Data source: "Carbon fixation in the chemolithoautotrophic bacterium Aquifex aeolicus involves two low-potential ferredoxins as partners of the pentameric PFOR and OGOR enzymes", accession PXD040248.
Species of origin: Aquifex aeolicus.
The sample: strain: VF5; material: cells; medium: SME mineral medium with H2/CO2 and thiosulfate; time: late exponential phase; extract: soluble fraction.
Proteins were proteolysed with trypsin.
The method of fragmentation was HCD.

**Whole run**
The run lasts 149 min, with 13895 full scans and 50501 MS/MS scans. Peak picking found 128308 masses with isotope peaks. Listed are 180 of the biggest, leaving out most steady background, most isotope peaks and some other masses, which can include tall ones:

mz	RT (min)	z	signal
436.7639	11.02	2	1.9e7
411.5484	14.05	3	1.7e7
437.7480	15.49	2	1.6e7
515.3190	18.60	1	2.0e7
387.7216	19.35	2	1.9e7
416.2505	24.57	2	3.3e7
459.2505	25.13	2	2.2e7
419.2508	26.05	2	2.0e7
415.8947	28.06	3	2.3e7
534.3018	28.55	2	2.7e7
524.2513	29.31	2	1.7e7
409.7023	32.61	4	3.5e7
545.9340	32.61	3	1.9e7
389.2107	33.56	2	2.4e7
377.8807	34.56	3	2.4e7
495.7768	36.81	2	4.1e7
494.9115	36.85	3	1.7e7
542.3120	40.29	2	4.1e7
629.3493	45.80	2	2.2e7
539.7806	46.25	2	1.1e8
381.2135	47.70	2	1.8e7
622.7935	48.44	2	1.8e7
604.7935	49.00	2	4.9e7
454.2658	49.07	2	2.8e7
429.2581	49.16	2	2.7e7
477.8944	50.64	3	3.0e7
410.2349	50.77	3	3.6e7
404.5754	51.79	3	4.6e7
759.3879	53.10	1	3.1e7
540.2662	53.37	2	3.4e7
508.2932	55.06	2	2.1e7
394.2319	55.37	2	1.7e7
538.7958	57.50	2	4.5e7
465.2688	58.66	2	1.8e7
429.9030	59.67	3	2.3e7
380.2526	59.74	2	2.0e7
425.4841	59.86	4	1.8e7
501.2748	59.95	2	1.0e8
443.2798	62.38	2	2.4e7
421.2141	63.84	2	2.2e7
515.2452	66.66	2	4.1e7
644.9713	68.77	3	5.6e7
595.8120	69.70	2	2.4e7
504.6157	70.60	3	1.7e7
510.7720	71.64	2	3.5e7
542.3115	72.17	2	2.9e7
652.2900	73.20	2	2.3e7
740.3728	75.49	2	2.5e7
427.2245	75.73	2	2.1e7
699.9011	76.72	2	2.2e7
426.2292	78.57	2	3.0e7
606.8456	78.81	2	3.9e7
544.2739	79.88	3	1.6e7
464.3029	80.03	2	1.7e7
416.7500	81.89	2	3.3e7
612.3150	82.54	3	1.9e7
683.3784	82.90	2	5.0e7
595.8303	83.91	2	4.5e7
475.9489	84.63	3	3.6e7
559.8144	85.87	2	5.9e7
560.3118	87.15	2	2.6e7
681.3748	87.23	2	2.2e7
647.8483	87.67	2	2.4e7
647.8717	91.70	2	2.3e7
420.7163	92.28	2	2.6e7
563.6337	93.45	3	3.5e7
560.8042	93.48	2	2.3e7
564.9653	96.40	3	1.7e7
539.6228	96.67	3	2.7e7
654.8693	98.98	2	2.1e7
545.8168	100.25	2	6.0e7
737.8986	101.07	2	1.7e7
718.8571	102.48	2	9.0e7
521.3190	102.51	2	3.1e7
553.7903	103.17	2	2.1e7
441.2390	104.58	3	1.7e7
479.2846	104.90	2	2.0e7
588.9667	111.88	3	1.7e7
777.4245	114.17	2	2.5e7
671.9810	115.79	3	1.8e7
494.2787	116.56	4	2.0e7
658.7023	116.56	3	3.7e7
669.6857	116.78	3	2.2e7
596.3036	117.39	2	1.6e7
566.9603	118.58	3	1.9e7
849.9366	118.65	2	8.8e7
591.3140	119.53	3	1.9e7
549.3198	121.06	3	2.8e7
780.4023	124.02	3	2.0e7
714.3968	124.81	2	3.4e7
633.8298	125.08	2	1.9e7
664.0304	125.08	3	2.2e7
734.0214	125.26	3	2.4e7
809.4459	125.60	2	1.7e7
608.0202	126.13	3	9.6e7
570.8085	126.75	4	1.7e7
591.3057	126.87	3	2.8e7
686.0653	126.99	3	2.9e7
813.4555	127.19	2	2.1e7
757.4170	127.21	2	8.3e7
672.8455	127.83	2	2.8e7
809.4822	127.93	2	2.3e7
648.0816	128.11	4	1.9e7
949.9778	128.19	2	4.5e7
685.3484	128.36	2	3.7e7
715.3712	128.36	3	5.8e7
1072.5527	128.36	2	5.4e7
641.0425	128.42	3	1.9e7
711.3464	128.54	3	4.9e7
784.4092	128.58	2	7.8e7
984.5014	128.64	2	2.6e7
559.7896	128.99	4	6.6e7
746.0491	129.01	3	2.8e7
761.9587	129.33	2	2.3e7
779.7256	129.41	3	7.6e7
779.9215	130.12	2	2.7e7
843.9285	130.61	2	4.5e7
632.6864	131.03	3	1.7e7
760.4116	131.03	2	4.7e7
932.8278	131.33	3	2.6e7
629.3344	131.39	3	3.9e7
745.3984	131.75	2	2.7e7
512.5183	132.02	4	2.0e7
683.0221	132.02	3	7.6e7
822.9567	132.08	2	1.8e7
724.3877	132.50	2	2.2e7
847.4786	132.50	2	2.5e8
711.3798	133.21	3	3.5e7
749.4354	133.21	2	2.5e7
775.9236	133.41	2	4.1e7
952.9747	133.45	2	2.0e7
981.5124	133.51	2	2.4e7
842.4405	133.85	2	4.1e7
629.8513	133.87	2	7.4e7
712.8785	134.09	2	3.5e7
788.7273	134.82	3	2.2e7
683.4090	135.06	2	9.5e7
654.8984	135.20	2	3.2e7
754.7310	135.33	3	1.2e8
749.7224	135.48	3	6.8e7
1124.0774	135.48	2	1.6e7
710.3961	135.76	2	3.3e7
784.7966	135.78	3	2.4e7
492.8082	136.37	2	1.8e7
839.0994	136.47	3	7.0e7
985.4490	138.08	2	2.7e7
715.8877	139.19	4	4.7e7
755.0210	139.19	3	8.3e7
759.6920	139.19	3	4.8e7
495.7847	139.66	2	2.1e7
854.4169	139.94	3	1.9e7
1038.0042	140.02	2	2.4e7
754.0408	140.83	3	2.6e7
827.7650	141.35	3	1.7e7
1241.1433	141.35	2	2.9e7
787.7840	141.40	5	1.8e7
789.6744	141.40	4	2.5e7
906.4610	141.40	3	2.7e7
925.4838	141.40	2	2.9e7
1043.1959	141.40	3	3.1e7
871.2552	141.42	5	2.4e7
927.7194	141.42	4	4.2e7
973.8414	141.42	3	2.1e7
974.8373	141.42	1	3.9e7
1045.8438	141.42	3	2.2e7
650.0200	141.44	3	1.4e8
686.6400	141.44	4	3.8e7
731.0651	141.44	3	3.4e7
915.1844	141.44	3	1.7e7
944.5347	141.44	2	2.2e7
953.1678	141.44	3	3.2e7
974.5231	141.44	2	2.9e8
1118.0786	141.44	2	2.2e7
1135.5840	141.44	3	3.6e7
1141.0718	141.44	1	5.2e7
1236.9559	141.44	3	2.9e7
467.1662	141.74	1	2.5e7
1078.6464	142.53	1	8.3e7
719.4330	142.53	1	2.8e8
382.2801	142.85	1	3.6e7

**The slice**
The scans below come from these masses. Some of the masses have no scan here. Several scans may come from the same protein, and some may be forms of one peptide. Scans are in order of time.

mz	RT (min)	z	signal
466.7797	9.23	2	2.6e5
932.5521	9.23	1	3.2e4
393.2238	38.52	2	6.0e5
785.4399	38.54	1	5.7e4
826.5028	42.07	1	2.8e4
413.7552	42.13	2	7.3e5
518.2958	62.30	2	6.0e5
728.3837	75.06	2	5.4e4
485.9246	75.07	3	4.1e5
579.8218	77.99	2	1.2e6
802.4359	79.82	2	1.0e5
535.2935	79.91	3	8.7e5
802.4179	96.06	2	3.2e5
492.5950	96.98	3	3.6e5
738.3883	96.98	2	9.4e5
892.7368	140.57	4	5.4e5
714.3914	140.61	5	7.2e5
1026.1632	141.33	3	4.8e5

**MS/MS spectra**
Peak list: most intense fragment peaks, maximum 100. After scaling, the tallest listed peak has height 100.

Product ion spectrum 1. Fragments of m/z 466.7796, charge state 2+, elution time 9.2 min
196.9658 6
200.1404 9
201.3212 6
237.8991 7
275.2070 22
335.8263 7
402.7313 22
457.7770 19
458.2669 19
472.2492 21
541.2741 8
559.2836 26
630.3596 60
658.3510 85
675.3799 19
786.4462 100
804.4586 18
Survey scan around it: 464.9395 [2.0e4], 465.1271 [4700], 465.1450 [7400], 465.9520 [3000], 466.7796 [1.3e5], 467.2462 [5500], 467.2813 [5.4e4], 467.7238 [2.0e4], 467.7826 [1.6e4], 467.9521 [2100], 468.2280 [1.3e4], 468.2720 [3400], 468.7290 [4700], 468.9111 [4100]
Identified fragments: y(2)+ +KK (275.2070) | b(4)+ (472.2492) | b(5)+ +S (559.2836) | b(6)+ +V (658.3510) | b(7)+ +K (786.4462) | b(5)-H2O+ (541.2741) | a(6)+ (630.3596) | p-H2O++ (457.7770) | p-NH3++ (458.2669)
Likeliest peptide: RSVESVKK
Chance of being right: 99%
Alternatives: nothing close
From: Malate dehydrogenase 1 (mdh1, O67655)

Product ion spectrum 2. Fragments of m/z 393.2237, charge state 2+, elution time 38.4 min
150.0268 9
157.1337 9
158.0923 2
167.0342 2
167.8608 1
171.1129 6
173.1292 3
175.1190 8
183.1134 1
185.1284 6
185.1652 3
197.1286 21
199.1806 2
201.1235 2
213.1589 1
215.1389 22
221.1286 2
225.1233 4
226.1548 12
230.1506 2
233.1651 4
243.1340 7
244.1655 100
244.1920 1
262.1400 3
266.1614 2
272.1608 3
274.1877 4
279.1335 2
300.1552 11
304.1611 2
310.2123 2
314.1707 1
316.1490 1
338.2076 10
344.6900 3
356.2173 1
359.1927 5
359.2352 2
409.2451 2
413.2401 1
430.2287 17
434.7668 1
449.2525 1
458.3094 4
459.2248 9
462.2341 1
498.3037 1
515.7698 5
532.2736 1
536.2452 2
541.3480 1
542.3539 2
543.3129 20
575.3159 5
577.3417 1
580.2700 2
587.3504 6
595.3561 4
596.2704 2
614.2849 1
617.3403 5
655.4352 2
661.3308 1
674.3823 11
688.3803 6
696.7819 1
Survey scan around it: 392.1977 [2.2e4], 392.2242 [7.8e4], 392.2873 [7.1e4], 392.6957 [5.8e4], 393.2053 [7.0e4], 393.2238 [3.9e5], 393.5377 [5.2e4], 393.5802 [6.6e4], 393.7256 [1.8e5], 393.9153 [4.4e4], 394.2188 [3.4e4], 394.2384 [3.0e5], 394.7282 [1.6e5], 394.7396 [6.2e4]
Identified fragments: y(2)+ +PK (244.1655) | y(3)+ +D (359.1927) | y(4)+ +A (430.2287) | y(5)+ +L (543.3129) | y(5)++ (272.1608) | b(2)+ +EL (243.1340) | b(3)+ +L (356.2173) | y(2)-H2O+ (226.1548) | b(2)-H2O+ (225.1233) | b(3)-H2O+ (338.2076) | b(4)-H2O+ (409.2451) | a(2)+ (215.1389) | int. LA-CO (157.1337) | int. LA (185.1284) | int. LAD (300.1552) | int. LLAD (413.2401)
Likeliest peptide: ELLADPK
Chance of being right: 95%
Alternatives: nothing close
From: 8-oxoguanine DNA glycosylase/AP lyase (ogg, O66612)

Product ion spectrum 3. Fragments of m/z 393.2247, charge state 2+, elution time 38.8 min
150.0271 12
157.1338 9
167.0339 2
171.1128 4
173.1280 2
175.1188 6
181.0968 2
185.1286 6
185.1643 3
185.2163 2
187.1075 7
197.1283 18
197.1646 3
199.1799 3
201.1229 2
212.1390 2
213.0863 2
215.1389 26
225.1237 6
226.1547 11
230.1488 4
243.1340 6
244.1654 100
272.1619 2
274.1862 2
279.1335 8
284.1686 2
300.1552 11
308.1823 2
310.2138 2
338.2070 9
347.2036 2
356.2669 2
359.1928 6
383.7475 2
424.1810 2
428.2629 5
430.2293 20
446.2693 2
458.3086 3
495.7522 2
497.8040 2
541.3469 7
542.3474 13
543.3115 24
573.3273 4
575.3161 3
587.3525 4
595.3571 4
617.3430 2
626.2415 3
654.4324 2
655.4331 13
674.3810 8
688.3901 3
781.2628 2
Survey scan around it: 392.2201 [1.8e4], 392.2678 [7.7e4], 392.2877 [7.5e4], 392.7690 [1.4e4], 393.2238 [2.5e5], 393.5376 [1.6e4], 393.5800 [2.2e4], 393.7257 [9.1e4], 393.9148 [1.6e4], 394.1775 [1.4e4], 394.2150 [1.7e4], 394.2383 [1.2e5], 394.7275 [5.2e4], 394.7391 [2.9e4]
Same precursor as scan 2 and at about the same time. Shared peaks include that scan's b(2)+, y(2)+, y(3)+, y(4)+, y(5)+ and y(5)++.
Identified fragments: y(2)+ +PK (244.1654) | y(3)+ +D (359.1928) | y(4)+ +A (430.2293) | y(5)+ +L (543.3115) | y(5)++ (272.1619) | b(2)+ +EL (243.1340) | y(2)-H2O+ (226.1547) | b(2)-H2O+ (225.1237) | b(3)-H2O+ (338.2070) | a(2)+ (215.1389) | int. LA-CO (157.1338) | int. LA (185.1286) | int. DP (213.0863) | int. LAD (300.1552)
Likeliest peptide: ELLADPK
Chance of being right: 95%
Alternatives: nothing close
From: 8-oxoguanine DNA glycosylase/AP lyase (ogg, O66612)

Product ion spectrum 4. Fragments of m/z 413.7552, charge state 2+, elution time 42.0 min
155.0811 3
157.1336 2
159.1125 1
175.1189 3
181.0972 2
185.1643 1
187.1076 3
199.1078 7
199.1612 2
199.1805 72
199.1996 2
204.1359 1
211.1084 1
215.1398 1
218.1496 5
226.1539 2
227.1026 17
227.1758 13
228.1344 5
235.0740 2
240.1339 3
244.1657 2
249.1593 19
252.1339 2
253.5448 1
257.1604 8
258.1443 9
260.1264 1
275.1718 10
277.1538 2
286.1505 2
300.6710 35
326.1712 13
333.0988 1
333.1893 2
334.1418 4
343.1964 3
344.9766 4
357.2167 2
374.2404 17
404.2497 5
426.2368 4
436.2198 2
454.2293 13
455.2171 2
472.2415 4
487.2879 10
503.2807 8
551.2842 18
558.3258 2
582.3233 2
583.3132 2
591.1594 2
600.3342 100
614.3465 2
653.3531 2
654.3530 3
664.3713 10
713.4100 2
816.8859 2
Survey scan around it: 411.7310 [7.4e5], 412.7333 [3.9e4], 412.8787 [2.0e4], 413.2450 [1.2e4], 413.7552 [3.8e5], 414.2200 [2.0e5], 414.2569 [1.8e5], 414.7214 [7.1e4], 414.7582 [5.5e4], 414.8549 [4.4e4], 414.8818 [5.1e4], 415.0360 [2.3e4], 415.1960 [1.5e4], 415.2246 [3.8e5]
Identified fragments: y(2)+ +QK (275.1718) | y(3)+ +V (374.2404) | y(4)+ +E (503.2807) | y(5)+ +P (600.3342) | y(5)++ (300.6710) | y(6)++ +I (357.2167) | b(2)+ +II (227.1758) | y(2)-H2O+ (257.1604) | y(2)-NH3+ (258.1443) | y(5)-H2O+ (582.3233) | y(5)-NH3+ (583.3132) | a(2)+ (199.1805) | int. PE-CO (199.1078) | int. PE (227.1026) | int. VQ (228.1344) | int. PEV (326.1712) | int. PEVQ (454.2293)
Likeliest peptide: IIPEVQK
Chance of being right: 99%
Alternatives: nothing close
From: 8-oxoguanine DNA glycosylase/AP lyase (ogg, O66612)

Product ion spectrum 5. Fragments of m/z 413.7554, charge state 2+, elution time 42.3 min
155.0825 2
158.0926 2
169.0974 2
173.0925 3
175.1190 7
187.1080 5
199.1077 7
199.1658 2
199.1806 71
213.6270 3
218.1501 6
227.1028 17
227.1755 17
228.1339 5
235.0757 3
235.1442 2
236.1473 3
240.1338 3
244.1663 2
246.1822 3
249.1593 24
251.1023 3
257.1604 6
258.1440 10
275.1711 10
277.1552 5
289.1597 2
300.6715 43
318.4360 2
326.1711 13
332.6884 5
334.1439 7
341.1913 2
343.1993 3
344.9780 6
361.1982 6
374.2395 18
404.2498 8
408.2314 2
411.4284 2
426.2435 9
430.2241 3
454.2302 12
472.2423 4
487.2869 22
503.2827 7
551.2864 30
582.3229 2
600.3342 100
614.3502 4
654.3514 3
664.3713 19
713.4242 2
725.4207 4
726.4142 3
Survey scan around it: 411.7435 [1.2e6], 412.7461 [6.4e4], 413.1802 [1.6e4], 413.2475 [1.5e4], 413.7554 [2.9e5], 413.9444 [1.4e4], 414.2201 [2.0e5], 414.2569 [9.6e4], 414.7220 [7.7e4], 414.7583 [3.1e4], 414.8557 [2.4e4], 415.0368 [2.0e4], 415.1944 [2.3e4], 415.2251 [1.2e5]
Same precursor as scan 4 and at about the same time. The peaks in common include that scan's b(2)+, y(2)+, y(3)+, y(4)+, y(5)+ and y(5)++.
Identified fragments: y(2)+ +QK (275.1711) | y(3)+ +V (374.2395) | y(4)+ +E (503.2827) | y(5)+ +P (600.3342) | y(5)++ (300.6715) | y(6)+ +I (713.4242) | b(2)+ +II (227.1755) | y(2)-H2O+ (257.1604) | y(2)-NH3+ (258.1440) | y(5)-H2O+ (582.3229) | a(2)+ (199.1806) | int. PE-CO (199.1077) | int. PE (227.1028) | int. VQ (228.1339) | int. PEV (326.1711) | int. PEVQ (454.2302)
Likeliest peptide: IIPEVQK
Chance of being right: 99%
Alternatives: nothing close
From: 8-oxoguanine DNA glycosylase/AP lyase (ogg, O66612)

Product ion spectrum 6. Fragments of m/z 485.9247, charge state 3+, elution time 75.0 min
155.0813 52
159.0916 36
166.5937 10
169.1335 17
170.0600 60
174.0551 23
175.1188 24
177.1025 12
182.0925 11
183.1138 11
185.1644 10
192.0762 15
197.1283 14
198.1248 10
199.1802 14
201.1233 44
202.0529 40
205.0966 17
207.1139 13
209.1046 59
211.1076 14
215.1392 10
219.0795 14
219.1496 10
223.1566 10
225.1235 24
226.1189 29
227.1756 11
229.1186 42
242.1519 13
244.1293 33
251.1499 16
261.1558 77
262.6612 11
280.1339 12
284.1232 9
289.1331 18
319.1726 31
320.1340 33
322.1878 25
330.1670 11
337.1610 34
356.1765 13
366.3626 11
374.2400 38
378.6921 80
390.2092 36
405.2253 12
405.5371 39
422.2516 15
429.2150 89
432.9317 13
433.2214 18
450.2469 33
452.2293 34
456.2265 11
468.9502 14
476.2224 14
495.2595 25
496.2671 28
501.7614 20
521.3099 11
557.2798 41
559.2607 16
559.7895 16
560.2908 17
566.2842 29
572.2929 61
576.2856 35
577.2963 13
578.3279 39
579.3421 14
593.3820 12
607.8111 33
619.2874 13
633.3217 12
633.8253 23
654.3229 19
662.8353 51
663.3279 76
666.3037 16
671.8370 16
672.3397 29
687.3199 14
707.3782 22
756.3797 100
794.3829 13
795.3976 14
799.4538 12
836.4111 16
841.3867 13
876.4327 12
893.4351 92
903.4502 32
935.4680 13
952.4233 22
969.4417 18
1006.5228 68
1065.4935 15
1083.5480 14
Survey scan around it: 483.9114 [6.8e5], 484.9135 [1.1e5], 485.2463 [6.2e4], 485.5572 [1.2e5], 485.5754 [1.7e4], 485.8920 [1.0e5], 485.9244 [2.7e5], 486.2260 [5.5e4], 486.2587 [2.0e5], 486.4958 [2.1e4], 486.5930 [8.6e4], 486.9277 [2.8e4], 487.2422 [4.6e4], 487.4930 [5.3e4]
Identified fragments: y(2)+ +NK (261.1558) | y(3)+ +L (374.2400) | y(4)+ +F (521.3099) | y(5)+ +G (578.3279) | y(6)+ +E (707.3782) | y(7)+ +E (836.4111) | y(8)+ +G (893.4351) | y(9)+ +L (1006.5228) | y(10)++ +H (572.2929) | y(11)++ +A (607.8111) | y(12)++ +Q (671.8370) | b(2)+ +IQ (242.1519) | b(4)+ +AH (450.2469) | b(9)+ (935.4680) | y(2)-NH3+ (244.1293) | y(9)-NH3++ (495.2595) | y(12)-H2O++ (662.8353) | y(12)-NH3++ (663.3279) | b(2)-NH3+ (225.1235) | b(4)-NH3+ (433.2214) | b(10)-NH3+ (1065.4935) | a(4)+ (422.2516) | int. AHL (322.1878) | int. QAH (337.1610)
Likeliest peptide: IQAHLGEEGFLNK
Chance of being right: 99%
Alternatives: nothing close
From: 8-oxoguanine DNA glycosylase/AP lyase (ogg, O66612)

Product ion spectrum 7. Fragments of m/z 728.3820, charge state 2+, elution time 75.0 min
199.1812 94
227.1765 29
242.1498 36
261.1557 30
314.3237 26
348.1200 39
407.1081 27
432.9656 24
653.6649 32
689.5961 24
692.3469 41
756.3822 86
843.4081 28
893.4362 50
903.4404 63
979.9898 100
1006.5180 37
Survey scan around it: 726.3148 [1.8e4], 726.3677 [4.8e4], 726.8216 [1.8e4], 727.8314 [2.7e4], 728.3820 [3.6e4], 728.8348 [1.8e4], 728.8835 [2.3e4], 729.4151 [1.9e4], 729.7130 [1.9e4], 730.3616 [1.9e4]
Same neutral mass as scan 6, at another charge and at about the same time. The peaks in common include scan 6's b(2)+, y(2)+, y(8)+ and y(9)+.
Identified fragments: y(2)+ +NK (261.1557) | y(8)+ (893.4362) | y(9)+ +L (1006.5180) | b(2)+ +IQ (242.1498)
Likeliest peptide: IQAHLGEEGFLNK
Chance of being right: 90%
Alternatives: nothing close
From: 8-oxoguanine DNA glycosylase/AP lyase (ogg, O66612)

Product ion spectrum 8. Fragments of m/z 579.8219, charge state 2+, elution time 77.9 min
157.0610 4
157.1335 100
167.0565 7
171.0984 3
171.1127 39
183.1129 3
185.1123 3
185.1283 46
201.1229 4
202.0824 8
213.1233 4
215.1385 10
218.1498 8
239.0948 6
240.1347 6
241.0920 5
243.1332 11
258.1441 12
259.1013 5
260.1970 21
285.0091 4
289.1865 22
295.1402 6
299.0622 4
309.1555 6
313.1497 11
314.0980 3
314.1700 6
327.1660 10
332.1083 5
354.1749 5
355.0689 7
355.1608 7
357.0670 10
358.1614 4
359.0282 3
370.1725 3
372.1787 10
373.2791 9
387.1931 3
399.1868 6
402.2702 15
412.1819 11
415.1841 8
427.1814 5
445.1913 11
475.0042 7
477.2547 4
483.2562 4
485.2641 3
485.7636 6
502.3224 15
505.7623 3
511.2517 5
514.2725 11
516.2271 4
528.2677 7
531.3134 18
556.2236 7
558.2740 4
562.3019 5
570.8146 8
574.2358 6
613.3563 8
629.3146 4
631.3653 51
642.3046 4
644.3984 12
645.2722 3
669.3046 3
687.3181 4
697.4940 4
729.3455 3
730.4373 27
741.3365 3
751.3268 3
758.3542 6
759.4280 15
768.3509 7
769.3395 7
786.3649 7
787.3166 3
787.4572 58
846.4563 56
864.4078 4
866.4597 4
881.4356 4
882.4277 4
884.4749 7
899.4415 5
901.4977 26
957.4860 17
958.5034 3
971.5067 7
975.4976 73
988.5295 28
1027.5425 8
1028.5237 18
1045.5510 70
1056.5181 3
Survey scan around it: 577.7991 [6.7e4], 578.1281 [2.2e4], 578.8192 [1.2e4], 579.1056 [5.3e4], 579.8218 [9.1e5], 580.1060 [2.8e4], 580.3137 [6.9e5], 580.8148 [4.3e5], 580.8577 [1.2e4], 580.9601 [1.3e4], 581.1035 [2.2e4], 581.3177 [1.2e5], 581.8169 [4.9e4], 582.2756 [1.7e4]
Identified fragments: y(2)+ +IK (260.1970) | y(3)+ +I (373.2791) | y(4)+ +E (502.3224) | y(5)+ +E (631.3653) | y(6)+ +V (730.4373) | y(7)+ +G (787.4572) | y(8)+ +N (901.4977) | y(9)+ +S (988.5295) | y(10)+ +G (1045.5510) | b(2)+ +LG (171.1127) | b(3)+ +S (258.1441) | b(8)+ (786.3649) | b(9)+ +I (899.4415) | y(5)-H2O+ (613.3563) | y(8)-NH3+ (884.4749) | y(9)-NH3+ (971.5067) | y(9)-H2O++ (485.7636) | y(10)-H2O+ (1027.5425) | y(10)-NH3+ (1028.5237) | y(10)-H2O++ (514.2725) | b(3)-H2O+ (240.1347) | b(4)-H2O+ (354.1749) | b(4)-NH3+ (355.1608) | b(5)-NH3+ (412.1819) | b(6)-NH3+ (511.2517) | b(8)-H2O+ (768.3509) | b(8)-NH3+ (769.3395) | b(9)-H2O+ (881.4356) | b(9)-NH3+ (882.4277) | p-H2O++ (570.8146) | int. SN (202.0824) | int. EI-CO (215.1385) | int. GSN-H2O (241.0920) | int. EI (243.1332) | int. GSN (259.1013) | int. VEE (358.1614) | int. EEI (372.1787) | int. GVEE (415.1841)
Likeliest peptide: LGSNGVEEIIK
Chance of being right: 99%
Alternatives: nothing close
From: Malate dehydrogenase 1 (mdh1, O67655)
Probably mixed in: ALESDIEIAAK, charge 2, m/z 580.31; its peaks: b(2)+ (185.1283) | y(2)+ (218.1498) | y(3)+ (289.1865) | b(3)+ (314.1700) | y(4)+ (402.2702) | b(5)+ (516.2271) | y(5)+ (531.3134) | b(6)+ (629.3146) | y(6)+ (644.3984) | b(7)+ (758.3542) | y(7)+ (759.4280) | y(8)+ (846.4563) | y(9)+ (975.4976)

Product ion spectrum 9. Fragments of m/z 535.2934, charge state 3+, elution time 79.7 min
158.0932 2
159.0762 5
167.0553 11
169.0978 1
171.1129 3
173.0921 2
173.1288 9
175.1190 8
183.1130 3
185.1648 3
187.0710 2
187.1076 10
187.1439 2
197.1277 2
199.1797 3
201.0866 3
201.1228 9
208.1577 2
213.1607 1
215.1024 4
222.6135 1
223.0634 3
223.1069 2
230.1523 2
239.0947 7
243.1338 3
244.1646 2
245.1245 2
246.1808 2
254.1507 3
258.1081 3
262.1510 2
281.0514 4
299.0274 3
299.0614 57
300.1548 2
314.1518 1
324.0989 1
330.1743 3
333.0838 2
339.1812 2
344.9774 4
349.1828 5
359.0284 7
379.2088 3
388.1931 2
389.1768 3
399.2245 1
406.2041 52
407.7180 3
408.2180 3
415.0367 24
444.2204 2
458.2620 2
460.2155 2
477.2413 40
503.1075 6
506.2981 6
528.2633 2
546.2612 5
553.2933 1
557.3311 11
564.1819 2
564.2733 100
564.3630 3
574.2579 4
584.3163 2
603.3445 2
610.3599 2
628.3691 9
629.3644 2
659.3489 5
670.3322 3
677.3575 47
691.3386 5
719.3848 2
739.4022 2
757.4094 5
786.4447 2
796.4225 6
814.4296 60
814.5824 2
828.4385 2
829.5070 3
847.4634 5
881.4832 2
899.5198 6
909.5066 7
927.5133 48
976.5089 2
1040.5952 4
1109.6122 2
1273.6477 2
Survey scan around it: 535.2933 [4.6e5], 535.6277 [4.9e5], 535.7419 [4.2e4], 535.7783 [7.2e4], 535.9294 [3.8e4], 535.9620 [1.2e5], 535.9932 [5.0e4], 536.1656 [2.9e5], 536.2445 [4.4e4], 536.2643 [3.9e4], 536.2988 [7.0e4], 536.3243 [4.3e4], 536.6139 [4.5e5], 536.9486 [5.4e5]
Identified fragments: y(1)+ +R (175.1190) | y(2)+ +S (262.1510) | y(3)+ +S (349.1828) | y(4)+ +G (406.2041) | y(5)+ +A (477.2413) | y(6)+ +S (564.2733) | y(7)+ +L (677.3575) | y(7)++ (339.1812) | y(9)+ +GI (847.4634) | y(10)+ +E (976.5089) | b(2)+ +KT (230.1523) | b(4)+ +VE (458.2620) | b(5)+ +V (557.3311) | b(6)+ +A (628.3691) | b(7)+ +E (757.4094) | b(7)++ (379.2088) | b(8)+ +G (814.4296) | b(8)++ (407.7180) | b(9)+ +I (927.5133) | b(10)+ +L (1040.5952) | y(1)-NH3+ (158.0932) | y(2)-NH3+ (245.1245) | y(4)-H2O+ (388.1931) | y(4)-NH3+ (389.1768) | y(5)-NH3+ (460.2155) | y(6)-H2O+ (546.2612) | y(7)-H2O+ (659.3489) | y(7)-H2O++ (330.1743) | b(6)-H2O+ (610.3599) | b(7)-H2O+ (739.4022) | b(8)-H2O+ (796.4225) | b(9)-H2O+ (909.5066) | b(11)-H2O+ (1109.6122) | a(9)+ (899.5198) | int. SA (159.0762) | int. VA (171.1129) | int. AE-CO (173.0921) | int. TV-CO (173.1288) | int. TV-H2O (183.1130) | int. EG (187.0710) | int. AE (201.0866) | int. TV (201.1228) | int. AEG (258.1081) | int. EVA (300.1548) | int. VEVA (399.2245)
Likeliest peptide: KTVEVAEGILSAGSSR
Chance of being right: 99%
Alternatives: nothing close
From: Malate dehydrogenase 1 (mdh1, O67655)

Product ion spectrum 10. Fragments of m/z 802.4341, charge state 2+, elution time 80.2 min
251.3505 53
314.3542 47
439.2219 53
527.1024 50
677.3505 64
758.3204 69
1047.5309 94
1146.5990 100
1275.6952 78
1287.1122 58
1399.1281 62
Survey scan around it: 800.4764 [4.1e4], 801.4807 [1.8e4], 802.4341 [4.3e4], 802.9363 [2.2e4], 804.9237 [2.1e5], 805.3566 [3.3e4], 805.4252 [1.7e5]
Identified fragments: y(7)+ (677.3505) | y(11)+ (1047.5309) | y(12)+ +V (1146.5990)
Likeliest peptide: KTVEVAEGILSAGSSR
Chance of being right: 60%
Alternatives: nothing close
From: Malate dehydrogenase 1 (mdh1, O67655), if the peptide is right

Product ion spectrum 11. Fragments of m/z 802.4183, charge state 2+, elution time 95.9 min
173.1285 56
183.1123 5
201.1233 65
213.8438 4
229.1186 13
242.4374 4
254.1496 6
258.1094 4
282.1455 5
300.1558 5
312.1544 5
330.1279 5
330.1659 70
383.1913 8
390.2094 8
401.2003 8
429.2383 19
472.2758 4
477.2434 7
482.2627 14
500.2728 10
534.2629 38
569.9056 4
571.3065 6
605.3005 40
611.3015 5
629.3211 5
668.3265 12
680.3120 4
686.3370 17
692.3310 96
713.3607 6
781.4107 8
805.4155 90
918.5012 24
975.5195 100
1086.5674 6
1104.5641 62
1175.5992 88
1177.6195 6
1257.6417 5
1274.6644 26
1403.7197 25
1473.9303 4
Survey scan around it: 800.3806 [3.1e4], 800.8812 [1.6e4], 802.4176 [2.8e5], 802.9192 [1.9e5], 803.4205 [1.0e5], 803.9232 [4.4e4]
Identified fragments: y(3)+ +SRQ (390.2094) | y(4)+ +S (477.2434) | y(5)+ +G (534.2629) | y(6)+ +A (605.3005) | y(7)+ +S (692.3310) | y(8)+ +L (805.4155) | y(9)+ +I (918.5012) | y(10)+ +G (975.5195) | y(11)+ +E (1104.5641) | y(12)+ +A (1175.5992) | y(13)+ +V (1274.6644) | y(14)+ +E (1403.7197) | b(2)+ +TV (201.1233) | b(3)+ +E (330.1659) | b(4)+ +V (429.2383) | b(5)+ +A (500.2728) | b(6)+ +E (629.3211) | b(7)+ +G (686.3370) | y(13)-NH3+ (1257.6417) | b(2)-H2O+ (183.1123) | b(3)-H2O+ (312.1544) | b(5)-H2O+ (482.2627) | b(6)-H2O+ (611.3015) | b(7)-H2O+ (668.3265) | b(8)-H2O+ (781.4107) | a(2)+ (173.1285) | a(5)+ (472.2758) | int. VE (229.1186) | int. AEG (258.1094) | int. EVA-H2O (282.1455) | int. EVA (300.1558)
Likeliest peptide: TVEVAEGILSAGSSRQ
Chance of being right: 99%
Alternatives: nothing close
From: Malate dehydrogenase 1 (mdh1, O67655)

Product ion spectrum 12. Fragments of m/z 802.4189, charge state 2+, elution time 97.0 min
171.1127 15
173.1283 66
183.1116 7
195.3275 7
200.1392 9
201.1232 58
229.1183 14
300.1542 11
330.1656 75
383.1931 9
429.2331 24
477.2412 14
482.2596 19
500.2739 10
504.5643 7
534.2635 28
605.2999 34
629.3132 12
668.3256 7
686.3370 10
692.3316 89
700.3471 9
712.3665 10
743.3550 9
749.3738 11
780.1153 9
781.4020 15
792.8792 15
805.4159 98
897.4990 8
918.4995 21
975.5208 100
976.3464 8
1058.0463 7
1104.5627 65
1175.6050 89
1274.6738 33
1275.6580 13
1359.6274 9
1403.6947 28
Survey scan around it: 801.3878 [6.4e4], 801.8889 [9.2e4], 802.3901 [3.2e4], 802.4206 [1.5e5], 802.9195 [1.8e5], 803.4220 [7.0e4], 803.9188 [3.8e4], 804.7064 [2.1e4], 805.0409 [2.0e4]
The same precursor as scan 11. The peaks in common include scan 11's y(6)+, y(7)+, y(8)+, y(9)+, y(10)+, y(11)+, y(12)+ and y(13)+.
Identified fragments: y(4)+ (477.2412) | y(5)+ +G (534.2635) | y(6)+ +A (605.2999) | y(7)+ +S (692.3316) | y(8)+ +L (805.4159) | y(9)+ +I (918.4995) | y(10)+ +G (975.5208) | y(11)+ +E (1104.5627) | y(12)+ +A (1175.6050) | y(13)+ +V (1274.6738) | b(2)+ +TV (201.1232) | b(3)+ +E (330.1656) | b(4)+ +V (429.2331) | b(5)+ +A (500.2739) | b(6)+ +E (629.3132) | b(7)+ +G (686.3370) | b(2)-H2O+ (183.1116) | b(5)-H2O+ (482.2596) | b(7)-H2O+ (668.3256) | b(8)-H2O+ (781.4020) | a(2)+ (173.1283) | int. VA (171.1127) | int. VE (229.1183) | int. EVA (300.1542)
Likeliest peptide: TVEVAEGILSAGSSRQ
Chance of being right: 99%
Alternatives: nothing close
From: Malate dehydrogenase 1 (mdh1, O67655)

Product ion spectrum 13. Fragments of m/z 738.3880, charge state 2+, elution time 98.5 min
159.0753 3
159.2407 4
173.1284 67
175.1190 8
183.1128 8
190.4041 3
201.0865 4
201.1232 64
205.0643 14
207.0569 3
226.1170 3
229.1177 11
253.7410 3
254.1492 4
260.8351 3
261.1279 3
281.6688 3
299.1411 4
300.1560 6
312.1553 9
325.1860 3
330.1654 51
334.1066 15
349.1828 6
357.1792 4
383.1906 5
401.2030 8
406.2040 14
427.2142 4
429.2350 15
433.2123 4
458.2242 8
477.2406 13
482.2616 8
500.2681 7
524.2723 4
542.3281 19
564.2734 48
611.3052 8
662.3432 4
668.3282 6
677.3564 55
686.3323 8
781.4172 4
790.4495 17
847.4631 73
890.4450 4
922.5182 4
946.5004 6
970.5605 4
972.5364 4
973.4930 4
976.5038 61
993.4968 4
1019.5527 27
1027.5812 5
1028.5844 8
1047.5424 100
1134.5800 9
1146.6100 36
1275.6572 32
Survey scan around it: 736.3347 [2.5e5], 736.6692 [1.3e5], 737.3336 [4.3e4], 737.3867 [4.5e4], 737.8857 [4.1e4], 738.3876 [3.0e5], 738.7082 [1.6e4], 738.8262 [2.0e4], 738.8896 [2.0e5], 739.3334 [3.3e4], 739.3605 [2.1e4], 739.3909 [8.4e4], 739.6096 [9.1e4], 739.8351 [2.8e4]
Compared with scan 11, the neutral mass is about 128.06 Da lighter. The peaks in common include that scan's b(2)+, b(3)+, b(4)+, b(5)+ and b(7)+. Shifted by that mass: that scan's y(4)+ to 349.1828 (y(3)+ here), y(5)+ to 406.2040 (y(4)+ here), y(6)+ to 477.2406 (y(5)+ here), y(7)+ to 564.2734 (y(6)+ here), y(8)+ to 677.3564 (y(7)+ here).
Identified fragments: y(1)+ +R (175.1190) | y(3)+ +SS (349.1828) | y(4)+ +G (406.2040) | y(5)+ +A (477.2406) | y(6)+ +S (564.2734) | y(7)+ +L (677.3564) | y(9)+ +GI (847.4631) | y(10)+ +E (976.5038) | y(11)+ +A (1047.5424) | y(11)++ (524.2723) | y(12)+ +V (1146.6100) | y(13)+ +E (1275.6572) | b(2)+ +TV (201.1232) | b(3)+ +E (330.1654) | b(4)+ +V (429.2350) | b(5)+ +A (500.2681) | b(7)+ +EG (686.3323) | b(2)-H2O+ (183.1128) | b(3)-H2O+ (312.1553) | b(5)-H2O+ (482.2616) | b(6)-H2O+ (611.3052) | b(7)-H2O+ (668.3282) | a(2)+ (173.1284) | int. SA (159.0753) | int. AE (201.0865) | int. VE (229.1177) | int. EVA (300.1560) | int. VAEG (357.1792)
Likeliest peptide: TVEVAEGILSAGSSR
Chance of being right: 99%
Alternatives: nothing close
From: Malate dehydrogenase 1 (mdh1, O67655)

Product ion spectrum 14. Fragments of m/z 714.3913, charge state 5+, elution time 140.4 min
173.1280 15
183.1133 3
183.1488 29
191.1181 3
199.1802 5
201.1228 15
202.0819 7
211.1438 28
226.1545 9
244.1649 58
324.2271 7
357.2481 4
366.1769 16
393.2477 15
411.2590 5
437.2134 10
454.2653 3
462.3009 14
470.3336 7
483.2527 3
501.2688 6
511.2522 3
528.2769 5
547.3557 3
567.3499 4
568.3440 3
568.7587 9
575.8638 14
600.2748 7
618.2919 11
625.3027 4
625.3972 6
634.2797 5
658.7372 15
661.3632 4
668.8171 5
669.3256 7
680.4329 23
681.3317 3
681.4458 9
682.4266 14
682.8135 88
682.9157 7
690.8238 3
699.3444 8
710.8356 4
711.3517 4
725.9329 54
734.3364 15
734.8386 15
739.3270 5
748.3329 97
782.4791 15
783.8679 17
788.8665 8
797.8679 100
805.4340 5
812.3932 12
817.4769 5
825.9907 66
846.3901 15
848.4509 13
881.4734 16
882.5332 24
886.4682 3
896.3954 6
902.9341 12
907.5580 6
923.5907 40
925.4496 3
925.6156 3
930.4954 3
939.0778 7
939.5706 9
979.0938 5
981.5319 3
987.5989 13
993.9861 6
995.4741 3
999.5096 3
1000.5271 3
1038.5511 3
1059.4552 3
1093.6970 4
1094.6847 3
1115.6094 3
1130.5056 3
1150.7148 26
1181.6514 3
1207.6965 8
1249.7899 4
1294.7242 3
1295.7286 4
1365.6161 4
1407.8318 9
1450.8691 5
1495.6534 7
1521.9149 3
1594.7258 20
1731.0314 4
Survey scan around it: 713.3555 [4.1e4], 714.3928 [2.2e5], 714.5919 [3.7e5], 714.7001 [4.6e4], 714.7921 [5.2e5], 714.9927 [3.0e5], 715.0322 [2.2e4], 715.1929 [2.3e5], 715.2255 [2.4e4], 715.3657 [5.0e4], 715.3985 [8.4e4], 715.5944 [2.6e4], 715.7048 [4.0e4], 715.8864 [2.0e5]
Identified fragments: y(2)+ +PK (244.1649) | y(3)+ +L (357.2481) | y(4)+ +L (470.3336) | y(8)+ (923.5907) | y(8)++ (462.3009) | y(10)+ +GI (1093.6970) | y(10)++ (547.3557) | y(11)+ +G (1150.7148) | y(11)++ (575.8638) | y(12)+ +V (1249.7899) | y(12)++ (625.3972) | y(14)+ +SN (1450.8691) | y(14)++ (725.9329) | y(15)++ +I (782.4791) | y(16)++ +S (825.9907) | y(17)++ +I (882.5332) | y(18)++ +L (939.0778) | y(19)++ +P (987.5989) | y(19)+++ (658.7372) | b(3)+ +DIH (366.1769) | b(4)+ +A (437.2134) | b(5)+ +Y (600.2748) | b(6)+ +V (699.3444) | b(12)++ (618.2919) | b(13)++ +E (682.8135) | b(14)+ +M (1495.6534) | b(14)++ (748.3329) | b(15)+ +V (1594.7258) | b(15)++ (797.8679) | b(16)++ +P (846.3901) | b(17)++ +L (902.9341) | y(2)-H2O+ (226.1545) | y(5)-H2O+ (567.3499) | y(16)-NH3++ (817.4769) | y(19)-NH3++ (979.0938) | b(6)-H2O+ (681.3317) | b(14)-H2O++ (739.3270) | b(15)-H2O++ (788.8665) | b(19)-H2O++ (993.9861) | a(2)+ (201.1228) | int. PL-CO (183.1488) | int. SN (202.0819) | int. PL (211.1438) | int. PLI (324.2271) | int. PLIS (411.2590) | int. PLKD (454.2653) | int. PLKDLL (680.4329)
Likeliest peptide: DIHAYVIGGHGDEMVPLISISNVGGIPLKDLLPK
Chance of being right: 98%
Alternatives: nothing close
From: Malate dehydrogenase 1 (mdh1, O67655)

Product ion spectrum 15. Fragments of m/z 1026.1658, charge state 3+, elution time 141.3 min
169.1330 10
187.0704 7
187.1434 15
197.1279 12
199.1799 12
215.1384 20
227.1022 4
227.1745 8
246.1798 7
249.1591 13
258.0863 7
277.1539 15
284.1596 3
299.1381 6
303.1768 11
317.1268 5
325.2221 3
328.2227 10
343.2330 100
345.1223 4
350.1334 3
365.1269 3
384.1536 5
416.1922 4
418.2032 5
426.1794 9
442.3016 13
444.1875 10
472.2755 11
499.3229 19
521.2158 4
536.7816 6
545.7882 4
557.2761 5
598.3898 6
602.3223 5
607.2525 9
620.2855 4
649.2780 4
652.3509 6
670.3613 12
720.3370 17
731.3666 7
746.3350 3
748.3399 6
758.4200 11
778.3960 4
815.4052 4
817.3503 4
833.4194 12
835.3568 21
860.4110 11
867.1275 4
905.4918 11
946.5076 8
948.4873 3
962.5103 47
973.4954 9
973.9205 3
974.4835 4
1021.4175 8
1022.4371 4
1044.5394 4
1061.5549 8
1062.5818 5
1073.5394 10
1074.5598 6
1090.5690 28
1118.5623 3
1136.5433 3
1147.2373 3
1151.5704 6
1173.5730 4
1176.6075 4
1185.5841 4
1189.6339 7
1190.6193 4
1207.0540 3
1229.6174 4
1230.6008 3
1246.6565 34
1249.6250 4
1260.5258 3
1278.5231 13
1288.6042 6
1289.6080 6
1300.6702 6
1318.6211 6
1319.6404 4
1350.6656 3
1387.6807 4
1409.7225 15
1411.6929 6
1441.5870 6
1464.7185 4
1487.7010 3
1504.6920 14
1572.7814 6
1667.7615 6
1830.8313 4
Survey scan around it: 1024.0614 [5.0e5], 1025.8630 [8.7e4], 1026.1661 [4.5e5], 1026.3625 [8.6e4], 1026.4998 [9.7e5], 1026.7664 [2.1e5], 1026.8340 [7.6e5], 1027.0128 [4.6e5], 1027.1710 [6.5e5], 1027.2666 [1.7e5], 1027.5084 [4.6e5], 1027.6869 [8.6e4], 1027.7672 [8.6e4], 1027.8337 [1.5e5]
Identified fragments: y(2)+ +VK (246.1798) | y(3)+ +P (343.2330) | y(4)+ +V (442.3016) | y(5)+ +G (499.3229) | y(6)+ +V (598.3898) | y(7)+ +C[Carbamidomethyl] (758.4200) | y(8)+ +F (905.4918) | y(9)+ +G (962.5103) | y(10)+ +Q (1090.5690) | y(10)++ (545.7882) | y(11)+ +V (1189.6339) | y(12)+ +G (1246.6565) | y(13)+ +Y (1409.7225) | y(14)+ +Y (1572.7814) | b(2)+ +IL (227.1745) | b(6)+ (670.3613) | b(7)+ +Y (833.4194) | b(8)+ +L (946.5076) | b(10)+ +DG (1118.5623) | b(12)+ +EA (1318.6211) | b(14)+ +GE (1504.6920) | b(15)+ +Y (1667.7615) | b(16)+ +Y (1830.8313) | y(3)-H2O+ (325.2221) | y(10)-NH3+ (1073.5394) | y(24)-NH3++ (1288.6042) | b(6)-H2O+ (652.3509) | b(7)-H2O+ (815.4052) | a(2)+ (199.1799) | int. VP-CO (169.1330) | int. GE (187.0704) | int. VP (197.1279) | int. YL-CO (249.1591) | int. YL (277.1539) | int. C[Carbamidomethyl]VG (317.1268) | int. PC[Carbamidomethyl]S (345.1223) | int. GEY (350.1334) | int. GFC[Carbamidomethyl] (365.1269) | int. YYG (384.1536) | int. C[Carbamidomethyl]VGV (416.1922) | int. PC[Carbamidomethyl]SV (444.1875) | int. PC[Carbamidomethyl]SVY (607.2525) | int. PC[Carbamidomethyl]SVYL (720.3370)
Likeliest peptide: ILPC[Carbamidomethyl]SVYLDGEAGEYYGVQGFC[Carbamidomethyl]VGVPVK
Chance of being right: 99%
Alternatives: nothing close
From: Malate dehydrogenase 1 (mdh1, O67655)

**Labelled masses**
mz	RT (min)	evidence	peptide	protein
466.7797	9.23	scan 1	RSVESVKK	mdh1
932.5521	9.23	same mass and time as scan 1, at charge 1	RSVESVKK	mdh1
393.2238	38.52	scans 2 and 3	ELLADPK	ogg
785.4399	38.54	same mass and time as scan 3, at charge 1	ELLADPK	ogg
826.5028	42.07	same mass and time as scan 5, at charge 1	IIPEVQK	ogg
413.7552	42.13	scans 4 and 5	IIPEVQK	ogg
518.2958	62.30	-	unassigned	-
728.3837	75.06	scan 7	IQAHLGEEGFLNK	ogg
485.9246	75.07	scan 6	IQAHLGEEGFLNK	ogg
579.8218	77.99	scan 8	LGSNGVEEIIK	mdh1
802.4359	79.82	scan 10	KTVEVAEGILSAGSSR (uncertain)	mdh1, if the peptide is right
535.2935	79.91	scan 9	KTVEVAEGILSAGSSR	mdh1
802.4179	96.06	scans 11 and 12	TVEVAEGILSAGSSRQ	mdh1
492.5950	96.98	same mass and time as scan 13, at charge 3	TVEVAEGILSAGSSR	mdh1
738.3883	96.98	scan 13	TVEVAEGILSAGSSR	mdh1
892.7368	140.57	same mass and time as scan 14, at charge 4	DIHAYVIGGHGDEMVPLISISNVGGIPLKDLLPK	mdh1
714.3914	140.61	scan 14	DIHAYVIGGHGDEMVPLISISNVGGIPLKDLLPK	mdh1
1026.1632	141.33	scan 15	ILPC[Carbamidomethyl]SVYLDGEAGEYYGVQGFC[Carbamidomethyl]VGVPVK	mdh1

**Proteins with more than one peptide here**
- Scans 1, 8, 9, 11, 12, 13, 14 and 15: 7 peptides of Malate dehydrogenase 1 (mdh1, O67655). These scans cover residues 181-214, 261-299 and 312-335 of its 335 residues. Scan 10 may belong here too.
- Scans 2, 3, 4, 5, 6 and 7: 3 peptides of 8-oxoguanine DNA glycosylase/AP lyase (ogg, O66612). These scans cover residues 10-16, 71-83 and 132-138 of its 226 residues.